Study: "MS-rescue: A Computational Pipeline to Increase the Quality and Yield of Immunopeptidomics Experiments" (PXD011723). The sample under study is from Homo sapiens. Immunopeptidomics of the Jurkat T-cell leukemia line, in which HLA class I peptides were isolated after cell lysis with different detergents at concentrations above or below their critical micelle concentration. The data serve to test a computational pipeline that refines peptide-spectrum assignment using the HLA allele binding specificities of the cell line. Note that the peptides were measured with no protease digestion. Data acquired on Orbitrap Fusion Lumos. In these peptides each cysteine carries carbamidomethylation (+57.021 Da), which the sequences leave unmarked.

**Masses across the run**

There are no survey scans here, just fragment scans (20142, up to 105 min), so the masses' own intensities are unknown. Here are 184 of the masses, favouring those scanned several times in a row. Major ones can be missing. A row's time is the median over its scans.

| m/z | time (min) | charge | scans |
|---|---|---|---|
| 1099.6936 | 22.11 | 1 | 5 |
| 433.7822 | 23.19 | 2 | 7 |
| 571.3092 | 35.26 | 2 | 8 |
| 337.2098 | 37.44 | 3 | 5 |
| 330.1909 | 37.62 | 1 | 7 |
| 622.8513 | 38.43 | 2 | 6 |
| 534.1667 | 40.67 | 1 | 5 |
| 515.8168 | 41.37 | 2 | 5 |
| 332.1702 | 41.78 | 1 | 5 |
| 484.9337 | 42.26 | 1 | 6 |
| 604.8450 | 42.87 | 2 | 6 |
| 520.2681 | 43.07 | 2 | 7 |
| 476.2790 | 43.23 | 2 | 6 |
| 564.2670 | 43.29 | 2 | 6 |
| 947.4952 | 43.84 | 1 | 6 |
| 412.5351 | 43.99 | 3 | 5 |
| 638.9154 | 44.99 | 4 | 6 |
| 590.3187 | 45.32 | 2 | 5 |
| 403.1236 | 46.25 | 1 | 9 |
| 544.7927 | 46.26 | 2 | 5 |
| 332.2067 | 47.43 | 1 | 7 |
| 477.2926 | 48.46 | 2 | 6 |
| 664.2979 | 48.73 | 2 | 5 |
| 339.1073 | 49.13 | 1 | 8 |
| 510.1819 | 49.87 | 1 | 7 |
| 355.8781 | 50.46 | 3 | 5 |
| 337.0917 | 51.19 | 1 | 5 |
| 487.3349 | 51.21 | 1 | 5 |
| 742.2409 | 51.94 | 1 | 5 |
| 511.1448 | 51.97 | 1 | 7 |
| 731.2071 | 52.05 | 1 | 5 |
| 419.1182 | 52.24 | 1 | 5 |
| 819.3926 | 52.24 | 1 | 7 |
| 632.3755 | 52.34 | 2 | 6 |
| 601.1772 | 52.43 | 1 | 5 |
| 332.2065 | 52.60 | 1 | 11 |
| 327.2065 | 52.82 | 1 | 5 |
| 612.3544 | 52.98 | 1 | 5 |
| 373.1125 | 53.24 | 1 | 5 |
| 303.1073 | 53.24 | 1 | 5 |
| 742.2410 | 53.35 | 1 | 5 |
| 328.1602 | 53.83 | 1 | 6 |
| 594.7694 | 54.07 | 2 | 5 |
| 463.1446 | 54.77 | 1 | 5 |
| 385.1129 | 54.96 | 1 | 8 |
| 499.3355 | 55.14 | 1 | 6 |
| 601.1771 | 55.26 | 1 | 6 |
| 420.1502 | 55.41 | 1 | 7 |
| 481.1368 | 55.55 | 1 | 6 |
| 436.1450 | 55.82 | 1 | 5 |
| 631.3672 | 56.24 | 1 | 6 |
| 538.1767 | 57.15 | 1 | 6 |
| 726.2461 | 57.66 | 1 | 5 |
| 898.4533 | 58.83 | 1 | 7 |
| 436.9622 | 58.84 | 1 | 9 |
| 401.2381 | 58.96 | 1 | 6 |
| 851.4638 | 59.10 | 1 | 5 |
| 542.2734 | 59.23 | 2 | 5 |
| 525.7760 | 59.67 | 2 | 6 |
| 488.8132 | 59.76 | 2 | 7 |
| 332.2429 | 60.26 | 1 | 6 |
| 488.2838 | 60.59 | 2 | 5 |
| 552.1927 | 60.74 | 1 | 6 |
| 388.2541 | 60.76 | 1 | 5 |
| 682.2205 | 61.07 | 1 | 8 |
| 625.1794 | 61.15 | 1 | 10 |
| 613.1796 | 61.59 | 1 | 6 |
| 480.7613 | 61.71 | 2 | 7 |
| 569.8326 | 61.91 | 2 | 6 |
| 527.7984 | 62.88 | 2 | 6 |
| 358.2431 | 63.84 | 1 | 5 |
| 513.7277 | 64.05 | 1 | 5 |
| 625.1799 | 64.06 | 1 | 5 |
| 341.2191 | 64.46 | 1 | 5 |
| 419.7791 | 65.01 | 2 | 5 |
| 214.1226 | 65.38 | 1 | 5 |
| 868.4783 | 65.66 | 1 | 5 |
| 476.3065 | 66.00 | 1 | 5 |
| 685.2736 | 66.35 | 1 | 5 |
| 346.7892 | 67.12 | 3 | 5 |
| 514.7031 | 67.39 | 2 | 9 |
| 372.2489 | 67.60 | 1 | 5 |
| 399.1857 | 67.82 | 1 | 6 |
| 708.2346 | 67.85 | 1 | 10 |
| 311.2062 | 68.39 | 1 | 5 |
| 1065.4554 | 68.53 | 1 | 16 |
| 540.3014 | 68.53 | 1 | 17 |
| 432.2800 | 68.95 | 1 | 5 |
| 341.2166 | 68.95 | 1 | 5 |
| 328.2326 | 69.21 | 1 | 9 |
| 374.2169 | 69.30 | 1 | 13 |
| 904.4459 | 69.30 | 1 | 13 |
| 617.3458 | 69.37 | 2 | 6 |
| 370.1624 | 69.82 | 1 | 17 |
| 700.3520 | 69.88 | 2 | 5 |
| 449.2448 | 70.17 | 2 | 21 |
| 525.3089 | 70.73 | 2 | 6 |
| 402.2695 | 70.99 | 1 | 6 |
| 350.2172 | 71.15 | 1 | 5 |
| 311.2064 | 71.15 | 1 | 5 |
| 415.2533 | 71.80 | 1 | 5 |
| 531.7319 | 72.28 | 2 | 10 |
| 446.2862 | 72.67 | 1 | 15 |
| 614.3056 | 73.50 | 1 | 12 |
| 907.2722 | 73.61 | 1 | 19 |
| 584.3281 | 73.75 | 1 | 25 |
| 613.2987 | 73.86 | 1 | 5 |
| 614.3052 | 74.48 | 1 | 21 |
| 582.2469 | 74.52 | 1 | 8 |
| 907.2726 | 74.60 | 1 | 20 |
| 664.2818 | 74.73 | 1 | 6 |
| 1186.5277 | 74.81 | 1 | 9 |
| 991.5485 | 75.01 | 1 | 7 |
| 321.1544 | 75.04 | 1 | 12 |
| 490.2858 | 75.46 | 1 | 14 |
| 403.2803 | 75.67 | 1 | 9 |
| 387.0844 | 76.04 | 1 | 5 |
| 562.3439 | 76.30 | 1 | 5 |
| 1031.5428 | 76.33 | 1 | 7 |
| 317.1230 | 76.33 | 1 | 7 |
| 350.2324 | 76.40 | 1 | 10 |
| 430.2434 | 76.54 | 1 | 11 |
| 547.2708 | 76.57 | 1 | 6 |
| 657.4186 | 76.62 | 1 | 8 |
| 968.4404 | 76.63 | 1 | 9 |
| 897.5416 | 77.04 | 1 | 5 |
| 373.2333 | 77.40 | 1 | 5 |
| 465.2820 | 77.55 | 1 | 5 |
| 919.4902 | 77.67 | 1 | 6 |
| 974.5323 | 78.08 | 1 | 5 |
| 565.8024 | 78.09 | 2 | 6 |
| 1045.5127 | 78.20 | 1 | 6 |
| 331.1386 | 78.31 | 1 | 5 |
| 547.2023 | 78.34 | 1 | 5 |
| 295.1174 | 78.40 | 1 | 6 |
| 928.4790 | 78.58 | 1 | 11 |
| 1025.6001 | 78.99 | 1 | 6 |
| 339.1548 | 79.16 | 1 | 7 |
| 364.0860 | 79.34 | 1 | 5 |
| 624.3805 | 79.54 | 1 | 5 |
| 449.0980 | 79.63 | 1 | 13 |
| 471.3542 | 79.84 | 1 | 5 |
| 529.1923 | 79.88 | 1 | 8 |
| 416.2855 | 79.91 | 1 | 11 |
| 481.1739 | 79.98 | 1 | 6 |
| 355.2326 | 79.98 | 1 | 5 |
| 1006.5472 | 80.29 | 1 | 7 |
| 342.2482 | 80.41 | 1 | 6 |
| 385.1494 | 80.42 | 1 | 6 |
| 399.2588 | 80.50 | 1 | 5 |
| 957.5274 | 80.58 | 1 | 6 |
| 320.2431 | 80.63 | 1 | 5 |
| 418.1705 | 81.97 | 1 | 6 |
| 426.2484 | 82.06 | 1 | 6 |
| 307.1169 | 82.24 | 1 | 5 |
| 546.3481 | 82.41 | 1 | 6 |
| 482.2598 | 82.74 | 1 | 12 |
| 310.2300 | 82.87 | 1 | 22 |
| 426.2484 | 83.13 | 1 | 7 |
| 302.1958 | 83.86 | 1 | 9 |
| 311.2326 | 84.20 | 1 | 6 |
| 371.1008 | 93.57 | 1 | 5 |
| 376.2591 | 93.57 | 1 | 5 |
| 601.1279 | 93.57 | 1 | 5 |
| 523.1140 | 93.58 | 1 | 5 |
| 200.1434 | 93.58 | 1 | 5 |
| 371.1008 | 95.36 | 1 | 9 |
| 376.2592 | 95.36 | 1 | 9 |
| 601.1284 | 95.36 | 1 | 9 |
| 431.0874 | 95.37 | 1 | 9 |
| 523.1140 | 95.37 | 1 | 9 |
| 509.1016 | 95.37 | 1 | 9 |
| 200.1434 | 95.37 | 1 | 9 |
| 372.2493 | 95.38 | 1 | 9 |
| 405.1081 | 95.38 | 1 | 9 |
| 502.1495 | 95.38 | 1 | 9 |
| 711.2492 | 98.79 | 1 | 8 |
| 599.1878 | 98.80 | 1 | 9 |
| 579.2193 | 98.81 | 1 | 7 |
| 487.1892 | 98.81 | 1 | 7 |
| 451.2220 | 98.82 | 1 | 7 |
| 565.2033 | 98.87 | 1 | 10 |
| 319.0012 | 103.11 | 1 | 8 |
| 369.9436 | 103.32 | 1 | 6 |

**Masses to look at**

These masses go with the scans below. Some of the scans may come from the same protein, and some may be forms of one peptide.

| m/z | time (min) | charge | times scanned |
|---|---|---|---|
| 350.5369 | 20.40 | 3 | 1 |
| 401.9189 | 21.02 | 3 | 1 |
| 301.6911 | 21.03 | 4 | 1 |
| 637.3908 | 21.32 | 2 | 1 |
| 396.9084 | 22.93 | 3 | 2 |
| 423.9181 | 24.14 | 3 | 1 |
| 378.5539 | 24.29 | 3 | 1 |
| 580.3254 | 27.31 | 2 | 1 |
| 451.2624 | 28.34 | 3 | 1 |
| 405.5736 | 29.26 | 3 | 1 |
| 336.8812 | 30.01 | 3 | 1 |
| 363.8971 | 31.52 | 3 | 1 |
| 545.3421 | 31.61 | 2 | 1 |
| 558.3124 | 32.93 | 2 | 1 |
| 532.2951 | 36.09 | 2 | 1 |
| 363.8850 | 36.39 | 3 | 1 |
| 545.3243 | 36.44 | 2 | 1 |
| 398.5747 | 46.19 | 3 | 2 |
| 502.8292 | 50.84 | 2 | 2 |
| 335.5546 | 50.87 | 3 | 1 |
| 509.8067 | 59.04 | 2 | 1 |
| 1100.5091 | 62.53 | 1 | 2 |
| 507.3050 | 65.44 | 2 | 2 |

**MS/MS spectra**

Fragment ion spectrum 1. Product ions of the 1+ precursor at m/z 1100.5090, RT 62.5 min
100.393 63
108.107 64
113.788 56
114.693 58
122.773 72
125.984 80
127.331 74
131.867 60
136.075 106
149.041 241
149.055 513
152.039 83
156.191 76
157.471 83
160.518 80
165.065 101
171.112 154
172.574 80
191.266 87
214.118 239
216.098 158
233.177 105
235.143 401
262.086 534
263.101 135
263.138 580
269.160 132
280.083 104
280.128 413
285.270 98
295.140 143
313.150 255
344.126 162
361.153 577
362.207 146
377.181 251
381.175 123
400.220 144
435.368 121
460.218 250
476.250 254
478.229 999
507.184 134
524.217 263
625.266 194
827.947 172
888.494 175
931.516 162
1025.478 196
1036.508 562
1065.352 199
Marked peaks:
136.075,Imm-Y
235.143,a2
263.138,b2
280.128,y2
295.140,PTN-18 internal
313.150,PTN internal
361.153,VNM(ox) internal
362.207,b3
377.181,YVN internal
381.175,y3
460.218,y4-18
476.250,b4
478.229,y4
524.217,YVNM(ox) internal
625.266,y5
1036.508,precursor-64
First choice: VYVNM(ox)PTNF, 99%
Protein: Protein shisa-2 homolog (SHISA2, Q6UWI4)

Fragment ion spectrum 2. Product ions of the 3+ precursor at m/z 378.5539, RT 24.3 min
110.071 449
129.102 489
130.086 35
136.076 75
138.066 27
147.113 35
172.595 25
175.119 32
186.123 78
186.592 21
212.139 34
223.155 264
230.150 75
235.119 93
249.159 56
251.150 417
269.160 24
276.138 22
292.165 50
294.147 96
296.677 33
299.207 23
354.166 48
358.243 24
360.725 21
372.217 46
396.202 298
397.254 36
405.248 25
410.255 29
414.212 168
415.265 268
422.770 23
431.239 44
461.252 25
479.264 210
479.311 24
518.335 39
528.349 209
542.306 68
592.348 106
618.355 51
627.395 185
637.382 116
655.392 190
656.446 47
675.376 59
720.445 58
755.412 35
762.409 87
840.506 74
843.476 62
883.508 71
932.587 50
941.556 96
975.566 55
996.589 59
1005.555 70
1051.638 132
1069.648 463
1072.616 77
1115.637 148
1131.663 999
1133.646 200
Marked peaks:
110.071,Imm-H
129.102,y1-18
130.086,y1-17
136.076,Imm-Y
147.113,y1
223.155,a2
230.150,y2-64
251.150,b2
276.138,y2-18
294.147,y2
296.677,y5^2+
299.207,KLG internal
358.243,y3-64
360.725,y6^2+
396.202,b3-18
405.248,LYK internal
414.212,b3
415.265,y4-64
461.252,y4-18
479.264,y4
518.335,LYKL internal
528.349,y5-64
542.306,b4
592.348,y5
627.395,a5
637.382,b5-18
655.392,b5
656.446,y6-64
720.445,y6
840.506,b7
883.508,y7
932.587,y8-64
996.589,y8
1133.646,precursor
First choice: HLYKLGKM(ox)K, 99%
Protein: EKC/KEOPS complex subunit TPRKB (TPRKB, Q9Y3C4)

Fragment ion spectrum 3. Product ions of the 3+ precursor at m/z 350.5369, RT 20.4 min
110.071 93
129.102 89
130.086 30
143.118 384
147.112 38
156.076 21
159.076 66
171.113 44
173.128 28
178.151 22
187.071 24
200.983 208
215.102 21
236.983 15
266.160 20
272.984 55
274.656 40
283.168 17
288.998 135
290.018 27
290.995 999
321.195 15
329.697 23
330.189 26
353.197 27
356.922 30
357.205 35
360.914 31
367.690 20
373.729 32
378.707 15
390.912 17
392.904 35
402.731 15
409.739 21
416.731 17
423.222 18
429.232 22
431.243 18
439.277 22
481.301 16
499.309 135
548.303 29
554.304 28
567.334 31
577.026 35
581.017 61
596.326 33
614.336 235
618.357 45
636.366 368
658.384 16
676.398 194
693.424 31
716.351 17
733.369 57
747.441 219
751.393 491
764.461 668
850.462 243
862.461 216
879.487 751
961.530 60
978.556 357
Marked peaks:
110.071,Imm-H
129.102,y1-18
130.086,y1-17
143.118,a2
147.112,y1
159.076,DA-28 internal
171.113,b2
187.071,DA internal
215.102,VD internal
266.160,y2-18
431.243,y7-18^2+
481.301,APRR internal
676.398,y5-17
693.424,y5
747.441,y6-17
764.461,y6
862.461,y7-17
879.487,y7
961.530,y8-17
978.556,y8
First choice: AVDAPRRHK, 98%
Protein: Insulin-degrading enzyme (IDE, P14735)

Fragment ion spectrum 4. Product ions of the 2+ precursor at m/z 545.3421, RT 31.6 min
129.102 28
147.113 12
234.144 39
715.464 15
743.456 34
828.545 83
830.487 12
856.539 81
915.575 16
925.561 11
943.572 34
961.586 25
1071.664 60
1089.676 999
Marked peaks:
129.102,y1-18
147.113,y1
234.144,y2
715.464,a6
743.456,b6
828.545,a7
856.539,b7
915.575,a8
925.561,b8-18
943.572,b8
1089.676,precursor
First choice: QLRVFVLSK, 55%; GAVRVLFLSK, 25%; RLKPTFISK, 10%

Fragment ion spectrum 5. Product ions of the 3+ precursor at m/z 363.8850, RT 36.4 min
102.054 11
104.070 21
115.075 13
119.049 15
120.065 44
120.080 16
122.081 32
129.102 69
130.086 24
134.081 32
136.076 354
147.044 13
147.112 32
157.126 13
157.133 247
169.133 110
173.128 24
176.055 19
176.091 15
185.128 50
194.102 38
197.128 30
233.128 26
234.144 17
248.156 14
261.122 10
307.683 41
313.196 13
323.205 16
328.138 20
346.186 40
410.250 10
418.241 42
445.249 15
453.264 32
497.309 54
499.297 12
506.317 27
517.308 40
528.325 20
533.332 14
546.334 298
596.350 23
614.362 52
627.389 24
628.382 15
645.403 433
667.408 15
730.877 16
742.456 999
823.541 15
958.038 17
Marked peaks:
129.102,y1-18
130.086,y1-17
136.076,Imm-Y
147.112,y1
157.133,a2
169.133,PV-28 internal
185.128,b2
197.128,PV internal
233.128,YP-28 internal
234.144,y2
248.156,y7^3+
261.122,YP internal
313.196,VGR internal
323.205,y6^2+
410.250,PVGR internal
453.264,y8^2+
528.325,y5-18
546.334,y5
596.350,PVGRVS internal
627.389,y6-18
628.382,y6-17
645.403,y6
742.456,y7
First choice: ALYPVGRVSK, 99%
Protein: Histone-lysine N-methyltransferase 2A (KMT2A, Q03164)

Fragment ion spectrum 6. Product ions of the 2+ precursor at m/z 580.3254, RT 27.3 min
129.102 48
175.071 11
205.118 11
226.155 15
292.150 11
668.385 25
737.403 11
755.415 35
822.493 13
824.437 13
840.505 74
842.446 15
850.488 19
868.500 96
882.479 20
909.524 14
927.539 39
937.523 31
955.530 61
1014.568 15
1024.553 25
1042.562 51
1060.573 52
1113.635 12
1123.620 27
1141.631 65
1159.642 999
Marked peaks: no assignments
First choice: none found

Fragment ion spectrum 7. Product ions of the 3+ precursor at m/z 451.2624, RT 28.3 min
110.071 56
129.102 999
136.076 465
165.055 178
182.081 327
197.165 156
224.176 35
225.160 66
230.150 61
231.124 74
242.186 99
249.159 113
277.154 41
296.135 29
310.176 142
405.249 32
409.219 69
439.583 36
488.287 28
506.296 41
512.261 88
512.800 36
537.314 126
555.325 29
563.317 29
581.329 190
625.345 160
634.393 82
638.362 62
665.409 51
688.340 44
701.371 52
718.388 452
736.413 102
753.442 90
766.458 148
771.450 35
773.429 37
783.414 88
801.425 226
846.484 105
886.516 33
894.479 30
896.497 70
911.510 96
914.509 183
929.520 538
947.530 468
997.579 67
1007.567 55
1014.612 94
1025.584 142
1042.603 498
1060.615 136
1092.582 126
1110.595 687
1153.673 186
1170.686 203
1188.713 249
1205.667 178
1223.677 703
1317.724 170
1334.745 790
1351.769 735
Marked peaks:
110.071,Imm-H
136.076,Imm-Y
182.081,y1
224.176,b2-18
225.160,b2-17
230.150,TK internal
242.186,b2
249.159,LY-28 internal
277.154,LY internal
296.135,HGT internal
310.176,y2
405.249,b3
409.219,HGTL internal
488.287,b4-18
506.296,b4
512.800,b9-18^2+
563.317,y5-18
581.329,y5
634.393,b5
718.388,y6
753.442,b6-18
771.450,b6
846.484,y7
911.510,b8-18
929.520,b8
947.530,y8
1014.612,a9
1025.584,b9-17
1042.603,b9
1092.582,y9-18
1110.595,y9
1153.673,b10-17
1205.667,y10-18
1223.677,y10
1351.769,precursor
First choice: KLYTKHGTLKY, 99%
Protein: BOS complex subunit NOMO1 (NOMO1, Q15155) (or a close relative)

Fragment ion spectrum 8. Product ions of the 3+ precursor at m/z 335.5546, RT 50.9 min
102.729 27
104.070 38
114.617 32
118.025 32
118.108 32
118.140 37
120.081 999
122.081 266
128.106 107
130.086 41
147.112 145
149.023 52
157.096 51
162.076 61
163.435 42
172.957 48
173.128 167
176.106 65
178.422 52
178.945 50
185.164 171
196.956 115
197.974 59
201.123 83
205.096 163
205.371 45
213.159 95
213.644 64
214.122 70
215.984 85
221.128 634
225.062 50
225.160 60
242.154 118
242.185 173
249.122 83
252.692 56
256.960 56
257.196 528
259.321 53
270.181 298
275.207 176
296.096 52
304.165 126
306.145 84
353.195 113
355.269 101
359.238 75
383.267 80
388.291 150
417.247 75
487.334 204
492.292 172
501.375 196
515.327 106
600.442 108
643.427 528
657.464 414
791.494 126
Marked peaks:
120.081,Imm-F
130.086,y1-17
147.112,y1
173.128,a2
201.123,b2
257.196,y2-18
270.181,GVI internal
275.207,y2
304.165,FGV internal
306.145,TFG internal
355.269,ILK internal
388.291,y3
417.247,FGVI internal
501.375,y4
600.442,y5
657.464,y6
First choice: VTFGVILKK, 99%
Protein: Protein MCM10 homolog (MCM10, Q7L590)

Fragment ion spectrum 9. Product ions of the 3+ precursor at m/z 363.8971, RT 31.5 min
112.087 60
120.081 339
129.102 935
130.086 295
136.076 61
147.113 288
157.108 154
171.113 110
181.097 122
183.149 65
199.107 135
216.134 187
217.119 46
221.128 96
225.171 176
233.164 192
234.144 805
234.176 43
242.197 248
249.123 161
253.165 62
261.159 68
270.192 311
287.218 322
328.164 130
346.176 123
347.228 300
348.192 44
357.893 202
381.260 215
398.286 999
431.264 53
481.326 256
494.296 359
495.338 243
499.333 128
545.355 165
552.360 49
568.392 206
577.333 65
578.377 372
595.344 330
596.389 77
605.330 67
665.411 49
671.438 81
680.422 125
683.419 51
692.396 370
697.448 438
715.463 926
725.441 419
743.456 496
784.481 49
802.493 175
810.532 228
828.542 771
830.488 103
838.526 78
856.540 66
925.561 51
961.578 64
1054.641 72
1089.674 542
Marked peaks:
112.087,Imm-R-17
120.081,Imm-F
129.102,y1-18
130.086,y1-17
147.113,y1
171.113,PT-28 internal
181.097,PT-18 internal
199.107,PT internal
216.134,y2-18
217.119,y2-17
221.128,TF-28 internal
233.164,FI-28 internal
234.144,y2
242.197,a2
249.123,TF internal
253.165,b2-17
261.159,FI internal
270.192,b2
328.164,PTF-18 internal
346.176,PTF internal
347.228,y3
348.192,FIS internal
357.893,precursor-18^3+
381.260,b3-17
398.286,b3
494.296,y4
495.338,b4
568.392,a5
577.333,y5-18
578.377,b5-18
595.344,y5
596.389,b5
692.396,y6
715.463,a6
725.441,b6-18
743.456,b6
828.542,a7
838.526,b7-18
856.540,b7
925.561,b8-18
1089.674,precursor
First choice: RLKPTFISK, 99%
Protein: Cardiolipin synthase (CMP-forming) (CRLS1, Q9UJA2)

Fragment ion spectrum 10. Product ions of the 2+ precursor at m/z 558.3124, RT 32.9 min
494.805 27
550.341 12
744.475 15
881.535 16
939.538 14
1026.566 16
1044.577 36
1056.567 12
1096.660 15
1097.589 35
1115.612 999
Marked peaks:
939.538,b8
1026.566,b9
1115.612,precursor
First choice: RPRTEVSLSA, 60%
Protein: Trafficking protein particle complex subunit 5 (TRAPPC5, Q8IUR0), if the peptide is right

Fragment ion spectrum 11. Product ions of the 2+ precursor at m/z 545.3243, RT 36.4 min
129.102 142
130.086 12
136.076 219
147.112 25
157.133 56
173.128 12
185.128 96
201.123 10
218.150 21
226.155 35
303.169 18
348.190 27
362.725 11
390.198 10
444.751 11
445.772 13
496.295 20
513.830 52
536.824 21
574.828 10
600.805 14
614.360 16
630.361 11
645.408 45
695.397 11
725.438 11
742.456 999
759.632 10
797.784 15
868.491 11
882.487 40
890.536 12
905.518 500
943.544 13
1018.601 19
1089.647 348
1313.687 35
The same neutral mass as scan 5, at another charge and at about the same time. The peaks in common include scan 5's b2, y1, y6 and y7.
Marked peaks:
129.102,y1-18
130.086,y1-17
136.076,Imm-Y
147.112,y1
157.133,a2
185.128,b2
348.190,b3
362.725,y7-18^2+
444.751,y8-17^2+
645.408,y6
742.456,y7
905.518,y8
1018.601,y9
1089.647,precursor
First choice: ALYPVGRVSK, 99%
Protein: Histone-lysine N-methyltransferase 2A (KMT2A, Q03164)

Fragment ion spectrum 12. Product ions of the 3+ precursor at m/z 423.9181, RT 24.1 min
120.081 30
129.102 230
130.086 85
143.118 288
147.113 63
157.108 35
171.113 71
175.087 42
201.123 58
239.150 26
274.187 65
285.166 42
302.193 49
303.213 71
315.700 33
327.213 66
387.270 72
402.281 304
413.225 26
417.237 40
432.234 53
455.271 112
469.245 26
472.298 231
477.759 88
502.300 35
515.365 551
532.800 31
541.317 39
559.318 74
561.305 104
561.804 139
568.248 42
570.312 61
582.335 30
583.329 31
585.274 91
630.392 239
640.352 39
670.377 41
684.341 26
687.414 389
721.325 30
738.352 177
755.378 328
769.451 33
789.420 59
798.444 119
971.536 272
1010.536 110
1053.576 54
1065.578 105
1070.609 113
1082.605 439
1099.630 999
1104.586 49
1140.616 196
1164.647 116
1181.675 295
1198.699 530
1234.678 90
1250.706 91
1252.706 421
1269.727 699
Marked peaks:
129.102,y1-18
130.086,y1-17
143.118,a2
147.113,y1
171.113,b2
285.166,RQ internal
303.213,y2
315.700,y5^2+
327.213,b3
402.281,y3
413.225,RQQ internal
455.271,b4
515.365,y4
541.317,y9-18^2+
583.329,b5
630.392,y5
640.352,b6
687.414,y6
738.352,b7-17
755.378,b7
798.444,y7-17
1082.605,y9-17
1099.630,y9
1181.675,y10-17
1198.699,y10
1269.727,precursor
First choice: AVRQQGDLVRK, 99%
Protein: Glycine--tRNA ligase (GARS1, P41250)

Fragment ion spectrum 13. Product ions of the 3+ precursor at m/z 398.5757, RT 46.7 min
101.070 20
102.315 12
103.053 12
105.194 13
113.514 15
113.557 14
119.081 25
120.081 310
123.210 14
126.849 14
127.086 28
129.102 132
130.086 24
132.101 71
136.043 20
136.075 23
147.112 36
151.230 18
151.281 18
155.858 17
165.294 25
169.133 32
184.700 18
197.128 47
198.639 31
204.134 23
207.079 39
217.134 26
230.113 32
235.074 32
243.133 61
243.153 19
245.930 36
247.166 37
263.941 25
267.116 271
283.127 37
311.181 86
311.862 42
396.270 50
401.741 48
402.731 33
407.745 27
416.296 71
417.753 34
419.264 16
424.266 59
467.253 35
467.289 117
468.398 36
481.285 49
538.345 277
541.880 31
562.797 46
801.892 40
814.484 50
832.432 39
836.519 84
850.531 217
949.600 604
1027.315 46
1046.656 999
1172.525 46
Marked peaks: no assignments
First choice: not identified

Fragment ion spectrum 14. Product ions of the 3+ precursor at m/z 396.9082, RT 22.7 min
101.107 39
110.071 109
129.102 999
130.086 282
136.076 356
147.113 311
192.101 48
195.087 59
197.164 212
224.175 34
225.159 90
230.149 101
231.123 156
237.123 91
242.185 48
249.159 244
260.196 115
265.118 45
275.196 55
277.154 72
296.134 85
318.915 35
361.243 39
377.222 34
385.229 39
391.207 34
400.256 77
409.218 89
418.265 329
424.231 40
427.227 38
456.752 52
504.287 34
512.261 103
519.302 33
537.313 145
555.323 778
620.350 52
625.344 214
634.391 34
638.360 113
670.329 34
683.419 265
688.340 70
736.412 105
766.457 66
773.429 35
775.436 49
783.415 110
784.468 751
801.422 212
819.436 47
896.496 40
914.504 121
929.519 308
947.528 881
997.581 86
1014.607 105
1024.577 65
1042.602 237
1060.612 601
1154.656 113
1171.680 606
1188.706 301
Against scan 7, this peptide measures about 163.06 Da lighter. Recurring here: that scan's b2, b5, b8 and b9. Shifted by that mass: that scan's y2 to 147.113 (y1 here), y5 to 418.265 (y4 here), y6 to 555.323 (y5 here), y7 to 683.419 (y6 here), y8 to 784.468 (y7 here).
Marked peaks:
101.107,a1
110.071,Imm-H
129.102,y1-18
130.086,y1-17
136.076,Imm-Y
147.113,y1
195.087,HG internal
224.175,b2-18
225.159,b2-17
230.149,TK internal
237.123,YT-28 internal
242.185,b2
249.159,LY-28 internal
260.196,y2
265.118,YT internal
277.154,LY internal
296.134,HGT internal
361.243,y3
377.222,b6-18^2+
400.256,y4-18
409.218,HGTL internal
418.265,y4
424.231,TKHG internal
456.752,b8-17^2+
537.313,y5-18
555.323,y5
634.391,b5
683.419,y6
766.457,y7-18
784.468,y7
929.519,b8
947.528,y8
1014.607,a9
1042.602,b9
1060.612,y9
1188.706,precursor
First choice: KLYTKHGTLK, 99%
Protein: BOS complex subunit NOMO1 (NOMO1, Q15155) (or a close relative)

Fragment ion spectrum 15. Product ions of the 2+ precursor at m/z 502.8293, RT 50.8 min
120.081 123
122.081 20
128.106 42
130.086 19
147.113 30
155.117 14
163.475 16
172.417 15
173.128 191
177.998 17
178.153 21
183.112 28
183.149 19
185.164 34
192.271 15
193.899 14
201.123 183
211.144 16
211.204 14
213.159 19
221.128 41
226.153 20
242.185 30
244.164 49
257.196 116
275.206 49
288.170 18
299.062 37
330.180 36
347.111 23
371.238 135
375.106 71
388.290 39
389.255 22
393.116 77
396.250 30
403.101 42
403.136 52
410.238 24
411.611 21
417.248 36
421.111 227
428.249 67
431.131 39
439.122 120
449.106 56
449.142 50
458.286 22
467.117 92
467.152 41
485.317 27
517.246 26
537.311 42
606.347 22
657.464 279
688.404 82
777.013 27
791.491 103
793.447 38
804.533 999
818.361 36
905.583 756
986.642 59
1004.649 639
Same neutral mass as scan 8, at another charge and at about the same time. Shared peaks include that scan's b2, y1, y2, y3 and y6.
Marked peaks:
120.081,Imm-F
130.086,y1-17
147.113,y1
173.128,a2
183.112,b2-18
185.164,VI-28 internal
201.123,b2
213.159,VI internal
242.185,LK internal
257.196,y2-18
275.206,y2
330.180,b3-18
388.290,y3
417.248,FGVI internal
657.464,y6
804.533,y7
905.583,y8
1004.649,precursor
First choice: VTFGVILKK, 99%
Protein: Protein MCM10 homolog (MCM10, Q7L590)

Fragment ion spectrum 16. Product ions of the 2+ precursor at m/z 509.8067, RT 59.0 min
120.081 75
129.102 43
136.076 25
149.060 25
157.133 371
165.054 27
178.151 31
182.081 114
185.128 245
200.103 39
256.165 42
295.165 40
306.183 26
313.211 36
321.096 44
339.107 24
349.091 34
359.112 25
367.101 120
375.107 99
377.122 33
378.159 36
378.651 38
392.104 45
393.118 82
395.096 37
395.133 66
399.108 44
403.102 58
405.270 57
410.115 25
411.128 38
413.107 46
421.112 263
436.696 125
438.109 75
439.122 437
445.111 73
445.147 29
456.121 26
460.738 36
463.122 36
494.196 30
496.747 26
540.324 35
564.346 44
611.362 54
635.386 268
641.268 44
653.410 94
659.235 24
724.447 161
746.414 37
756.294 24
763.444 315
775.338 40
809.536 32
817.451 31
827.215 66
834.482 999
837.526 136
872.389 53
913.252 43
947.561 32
Marked peaks:
136.076,Imm-Y
157.133,a2
182.081,y1
185.128,b2
200.103,AQ internal
256.165,b3
295.165,y2
306.183,b6^2+
564.346,y4
611.362,b6
635.386,y5
724.447,b7
746.414,y6-17
763.444,y6
809.536,a8
817.451,y7-17
834.482,y7
837.526,b8
947.561,y8
First choice: ALAQARLLY, 99%
Protein: Large ribosomal subunit protein mL37 (MRPL37, Q9BZE1)

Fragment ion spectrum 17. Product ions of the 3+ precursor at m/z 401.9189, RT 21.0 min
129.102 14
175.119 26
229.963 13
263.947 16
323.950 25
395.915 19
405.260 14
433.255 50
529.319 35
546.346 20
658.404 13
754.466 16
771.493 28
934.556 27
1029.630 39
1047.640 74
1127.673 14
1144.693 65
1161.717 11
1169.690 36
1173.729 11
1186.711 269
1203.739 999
Marked peaks:
175.119,y1
395.915,precursor-18^3+
405.260,a3
433.255,b3
529.319,y4-17
546.346,y4
658.404,b5
754.466,y6-17
771.493,y6
934.556,y7
1029.630,b8
1047.640,y8
1203.739,precursor
First choice: RLYPKSKRR, 99%
Protein: Sterile alpha motif domain-containing protein 9 (SAMD9, Q5K651)

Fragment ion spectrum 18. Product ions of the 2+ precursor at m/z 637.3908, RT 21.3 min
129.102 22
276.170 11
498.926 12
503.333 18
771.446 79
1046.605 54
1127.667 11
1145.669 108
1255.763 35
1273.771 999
Marked peaks:
129.102,y1-18
503.333,b4
771.446,y7
1046.605,y9
1127.667,b10
1145.669,y10
1273.771,precursor
First choice: KVFKPKGADRK, 90%
Protein: Upstream-binding protein 1 (UBP1, Q9NZI7) (or a close relative)

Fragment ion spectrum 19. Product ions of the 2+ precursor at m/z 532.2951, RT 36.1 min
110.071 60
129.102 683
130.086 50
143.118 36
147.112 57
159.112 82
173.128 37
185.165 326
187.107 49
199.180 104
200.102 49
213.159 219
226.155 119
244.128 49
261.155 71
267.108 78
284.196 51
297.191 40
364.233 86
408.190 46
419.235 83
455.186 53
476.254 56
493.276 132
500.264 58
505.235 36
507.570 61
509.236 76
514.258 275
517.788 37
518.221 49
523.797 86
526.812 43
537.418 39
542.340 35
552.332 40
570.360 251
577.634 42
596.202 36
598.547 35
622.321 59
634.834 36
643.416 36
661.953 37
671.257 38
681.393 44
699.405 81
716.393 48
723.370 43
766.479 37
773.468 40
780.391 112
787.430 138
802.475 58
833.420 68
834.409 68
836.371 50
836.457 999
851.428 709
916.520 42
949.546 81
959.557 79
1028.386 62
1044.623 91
Marked peaks:
185.165,a2
213.159,b2
284.196,b3
408.190,y3
509.236,y4
622.321,y5
716.393,y7-64
723.370,y6
780.391,y7
787.430,y8-64
833.420,y8-18
851.428,y8
First choice: IVAGTLTNKM(ox), 99%
Protein: NADH dehydrogenase [ubiquinone] iron-sulfur protein 7, mitochondrial (NDUFS7, O75251)

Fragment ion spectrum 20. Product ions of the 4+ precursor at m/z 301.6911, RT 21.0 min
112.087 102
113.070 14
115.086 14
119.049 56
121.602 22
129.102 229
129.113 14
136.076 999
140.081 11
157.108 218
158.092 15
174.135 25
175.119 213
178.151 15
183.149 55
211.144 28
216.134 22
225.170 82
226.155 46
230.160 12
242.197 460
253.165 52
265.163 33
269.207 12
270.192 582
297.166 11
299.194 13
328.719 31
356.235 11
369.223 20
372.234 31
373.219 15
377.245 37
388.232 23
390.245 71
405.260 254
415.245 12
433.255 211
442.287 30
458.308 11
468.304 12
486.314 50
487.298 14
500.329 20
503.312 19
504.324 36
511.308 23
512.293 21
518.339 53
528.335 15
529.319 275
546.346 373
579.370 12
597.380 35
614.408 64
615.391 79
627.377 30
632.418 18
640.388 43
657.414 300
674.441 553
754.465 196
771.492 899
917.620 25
The same neutral mass as scan 17, in a different charge state and at about the same time. The peaks in common include that scan's b3, y1, y4 and y6.
Marked peaks:
112.087,Imm-R-17
129.113,a1
136.076,Imm-Y
157.108,y1-18
158.092,y1-17
175.119,y1
216.134,KS internal
226.155,PK internal
230.160,y3^2+
242.197,a2
253.165,b2-17
265.163,y4-17^2+
270.192,b2
328.719,y5-18^2+
372.234,SKR internal
373.219,b6^2+
377.245,y6-18^2+
405.260,a3
415.245,b3-18
433.255,b3
442.287,y3-17
500.329,KSKR internal
512.293,b4-18
528.335,y4-18
529.319,y4-17
546.346,y4
597.380,PKSKR internal
640.388,b5-18
657.414,y5-17
674.441,y5
754.465,y6-17
771.492,y6
First choice: RLYPKSKRR, 99%
Protein: Sterile alpha motif domain-containing protein 9 (SAMD9, Q5K651)

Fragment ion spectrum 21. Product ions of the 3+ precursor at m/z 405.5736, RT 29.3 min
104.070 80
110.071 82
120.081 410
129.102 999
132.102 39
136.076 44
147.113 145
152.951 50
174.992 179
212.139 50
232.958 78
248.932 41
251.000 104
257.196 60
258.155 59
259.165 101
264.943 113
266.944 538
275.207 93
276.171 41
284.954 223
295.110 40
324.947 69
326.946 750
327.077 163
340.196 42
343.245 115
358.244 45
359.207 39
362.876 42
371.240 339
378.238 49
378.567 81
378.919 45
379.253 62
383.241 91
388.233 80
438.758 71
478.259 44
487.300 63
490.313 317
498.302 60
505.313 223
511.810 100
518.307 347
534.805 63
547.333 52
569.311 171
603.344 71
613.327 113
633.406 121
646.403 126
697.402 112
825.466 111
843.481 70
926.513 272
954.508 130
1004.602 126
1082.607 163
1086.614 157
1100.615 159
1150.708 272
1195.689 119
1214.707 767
Marked peaks:
120.081,Imm-F
129.102,y1-18
147.113,y1
257.196,y2-18
258.155,b2
275.207,y2
343.245,a3
358.244,y3-64
371.240,b3
388.233,b6-18^2+
490.313,a4
505.313,y4-64
518.307,b4
534.805,b8^2+
569.311,y4
633.406,y5-64
646.403,b5
697.402,y5
1004.602,b8-64
1214.707,precursor
First choice: RTLFKFM(ox)KK, 99%
Protein: Midasin (MDN1, Q9NU22)

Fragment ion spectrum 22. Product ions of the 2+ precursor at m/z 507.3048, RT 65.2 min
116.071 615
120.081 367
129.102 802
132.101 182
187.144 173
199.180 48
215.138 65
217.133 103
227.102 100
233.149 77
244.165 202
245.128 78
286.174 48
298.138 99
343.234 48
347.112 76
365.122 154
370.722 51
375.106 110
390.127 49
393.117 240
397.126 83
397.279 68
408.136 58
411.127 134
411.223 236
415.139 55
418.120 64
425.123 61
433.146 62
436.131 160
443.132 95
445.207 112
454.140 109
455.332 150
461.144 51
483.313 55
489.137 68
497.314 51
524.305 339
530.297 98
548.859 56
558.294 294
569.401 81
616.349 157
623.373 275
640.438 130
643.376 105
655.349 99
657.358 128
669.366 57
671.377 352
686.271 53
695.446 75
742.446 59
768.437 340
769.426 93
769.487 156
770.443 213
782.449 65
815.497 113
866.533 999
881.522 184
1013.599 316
Marked peaks:
116.071,y1
120.081,Imm-F
217.133,a2
244.165,y2
245.128,b2
298.138,PEA internal
343.234,y3
397.279,AIIV internal
411.223,PEAI internal
445.207,b4
524.305,PEAII internal
530.297,a5
558.294,b5
569.401,y5
623.373,PEAIIV internal
640.438,y6
643.376,a6
671.377,b6
742.446,a7
769.487,y7
770.443,b7
866.533,y8
1013.599,precursor
First choice: FPEAIIVKP, 99%
Protein: NADH dehydrogenase [ubiquinone] 1 alpha subcomplex subunit 9, mitochondrial (NDUFA9, Q16795)

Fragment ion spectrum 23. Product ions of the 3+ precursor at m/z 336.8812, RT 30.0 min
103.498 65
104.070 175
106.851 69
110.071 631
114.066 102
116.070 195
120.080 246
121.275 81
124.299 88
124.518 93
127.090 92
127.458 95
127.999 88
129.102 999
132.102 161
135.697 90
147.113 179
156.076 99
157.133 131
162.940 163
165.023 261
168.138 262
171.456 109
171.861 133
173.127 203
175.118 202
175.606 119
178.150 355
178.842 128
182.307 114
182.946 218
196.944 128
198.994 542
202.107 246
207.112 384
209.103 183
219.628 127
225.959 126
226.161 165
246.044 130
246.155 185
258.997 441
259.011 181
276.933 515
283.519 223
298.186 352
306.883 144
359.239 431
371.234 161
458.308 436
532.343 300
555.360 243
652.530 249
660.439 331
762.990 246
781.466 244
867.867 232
Marked peaks:
110.071,Imm-H
175.118,y1
246.155,y2
298.186,y5^2+
359.239,y3
458.308,y4
781.466,y7
First choice: KVSVHVLAR, 99%
Protein: Insulin-degrading enzyme (IDE, P14735)

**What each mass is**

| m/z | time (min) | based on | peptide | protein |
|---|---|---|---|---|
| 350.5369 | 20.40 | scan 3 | AVDAPRRHK | IDE |
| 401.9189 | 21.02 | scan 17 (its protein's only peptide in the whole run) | RLYPKSKRR | SAMD9 (rests on one peptide) |
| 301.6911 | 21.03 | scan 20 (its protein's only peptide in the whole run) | RLYPKSKRR | SAMD9 (rests on one peptide) |
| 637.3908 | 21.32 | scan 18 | KVFKPKGADRK | UBP1 (or a close relative) |
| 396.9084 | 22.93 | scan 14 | KLYTKHGTLK | NOMO1 (or a close relative) |
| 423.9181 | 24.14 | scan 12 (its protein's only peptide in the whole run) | AVRQQGDLVRK | GARS1 (rests on one peptide) |
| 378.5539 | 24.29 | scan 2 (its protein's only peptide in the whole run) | HLYKLGKM(ox)K | TPRKB (rests on one peptide) |
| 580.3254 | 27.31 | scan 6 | unknown | - |
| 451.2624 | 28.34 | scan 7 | KLYTKHGTLKY | NOMO1 (or a close relative) |
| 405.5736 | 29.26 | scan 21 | RTLFKFM(ox)KK | MDN1 |
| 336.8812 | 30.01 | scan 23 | KVSVHVLAR | IDE |
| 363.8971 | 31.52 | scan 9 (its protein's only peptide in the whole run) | RLKPTFISK | CRLS1 (rests on one peptide) |
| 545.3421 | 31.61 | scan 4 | QLRVFVLSK (uncertain) | - |
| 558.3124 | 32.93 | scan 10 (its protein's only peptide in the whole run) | RPRTEVSLSA (uncertain) | TRAPPC5, if the peptide is right (rests on one peptide) |
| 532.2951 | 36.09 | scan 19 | IVAGTLTNKM(ox) | NDUFS7 |
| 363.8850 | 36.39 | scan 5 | ALYPVGRVSK | KMT2A |
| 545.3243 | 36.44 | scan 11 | ALYPVGRVSK | KMT2A |
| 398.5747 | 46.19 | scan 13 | unknown | - |
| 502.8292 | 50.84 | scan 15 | VTFGVILKK | MCM10 |
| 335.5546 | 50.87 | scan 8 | VTFGVILKK | MCM10 |
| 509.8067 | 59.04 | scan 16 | ALAQARLLY | MRPL37 |
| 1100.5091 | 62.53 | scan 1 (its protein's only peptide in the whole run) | VYVNM(ox)PTNF | SHISA2 (rests on one peptide) |
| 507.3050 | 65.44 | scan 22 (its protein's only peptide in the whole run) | FPEAIIVKP | NDUFA9 (rests on one peptide) |

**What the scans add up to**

- Scans 3 and 23: 2 peptides of Insulin-degrading enzyme (IDE, P14735). These scans cover residues 945-961 of its 1019 residues.
- Scans 7 and 14: 2 peptides of BOS complex subunit NOMO1 (NOMO1, Q15155). These scans cover residues 57-67 of its 1222 residues. Each could also come from a close relative.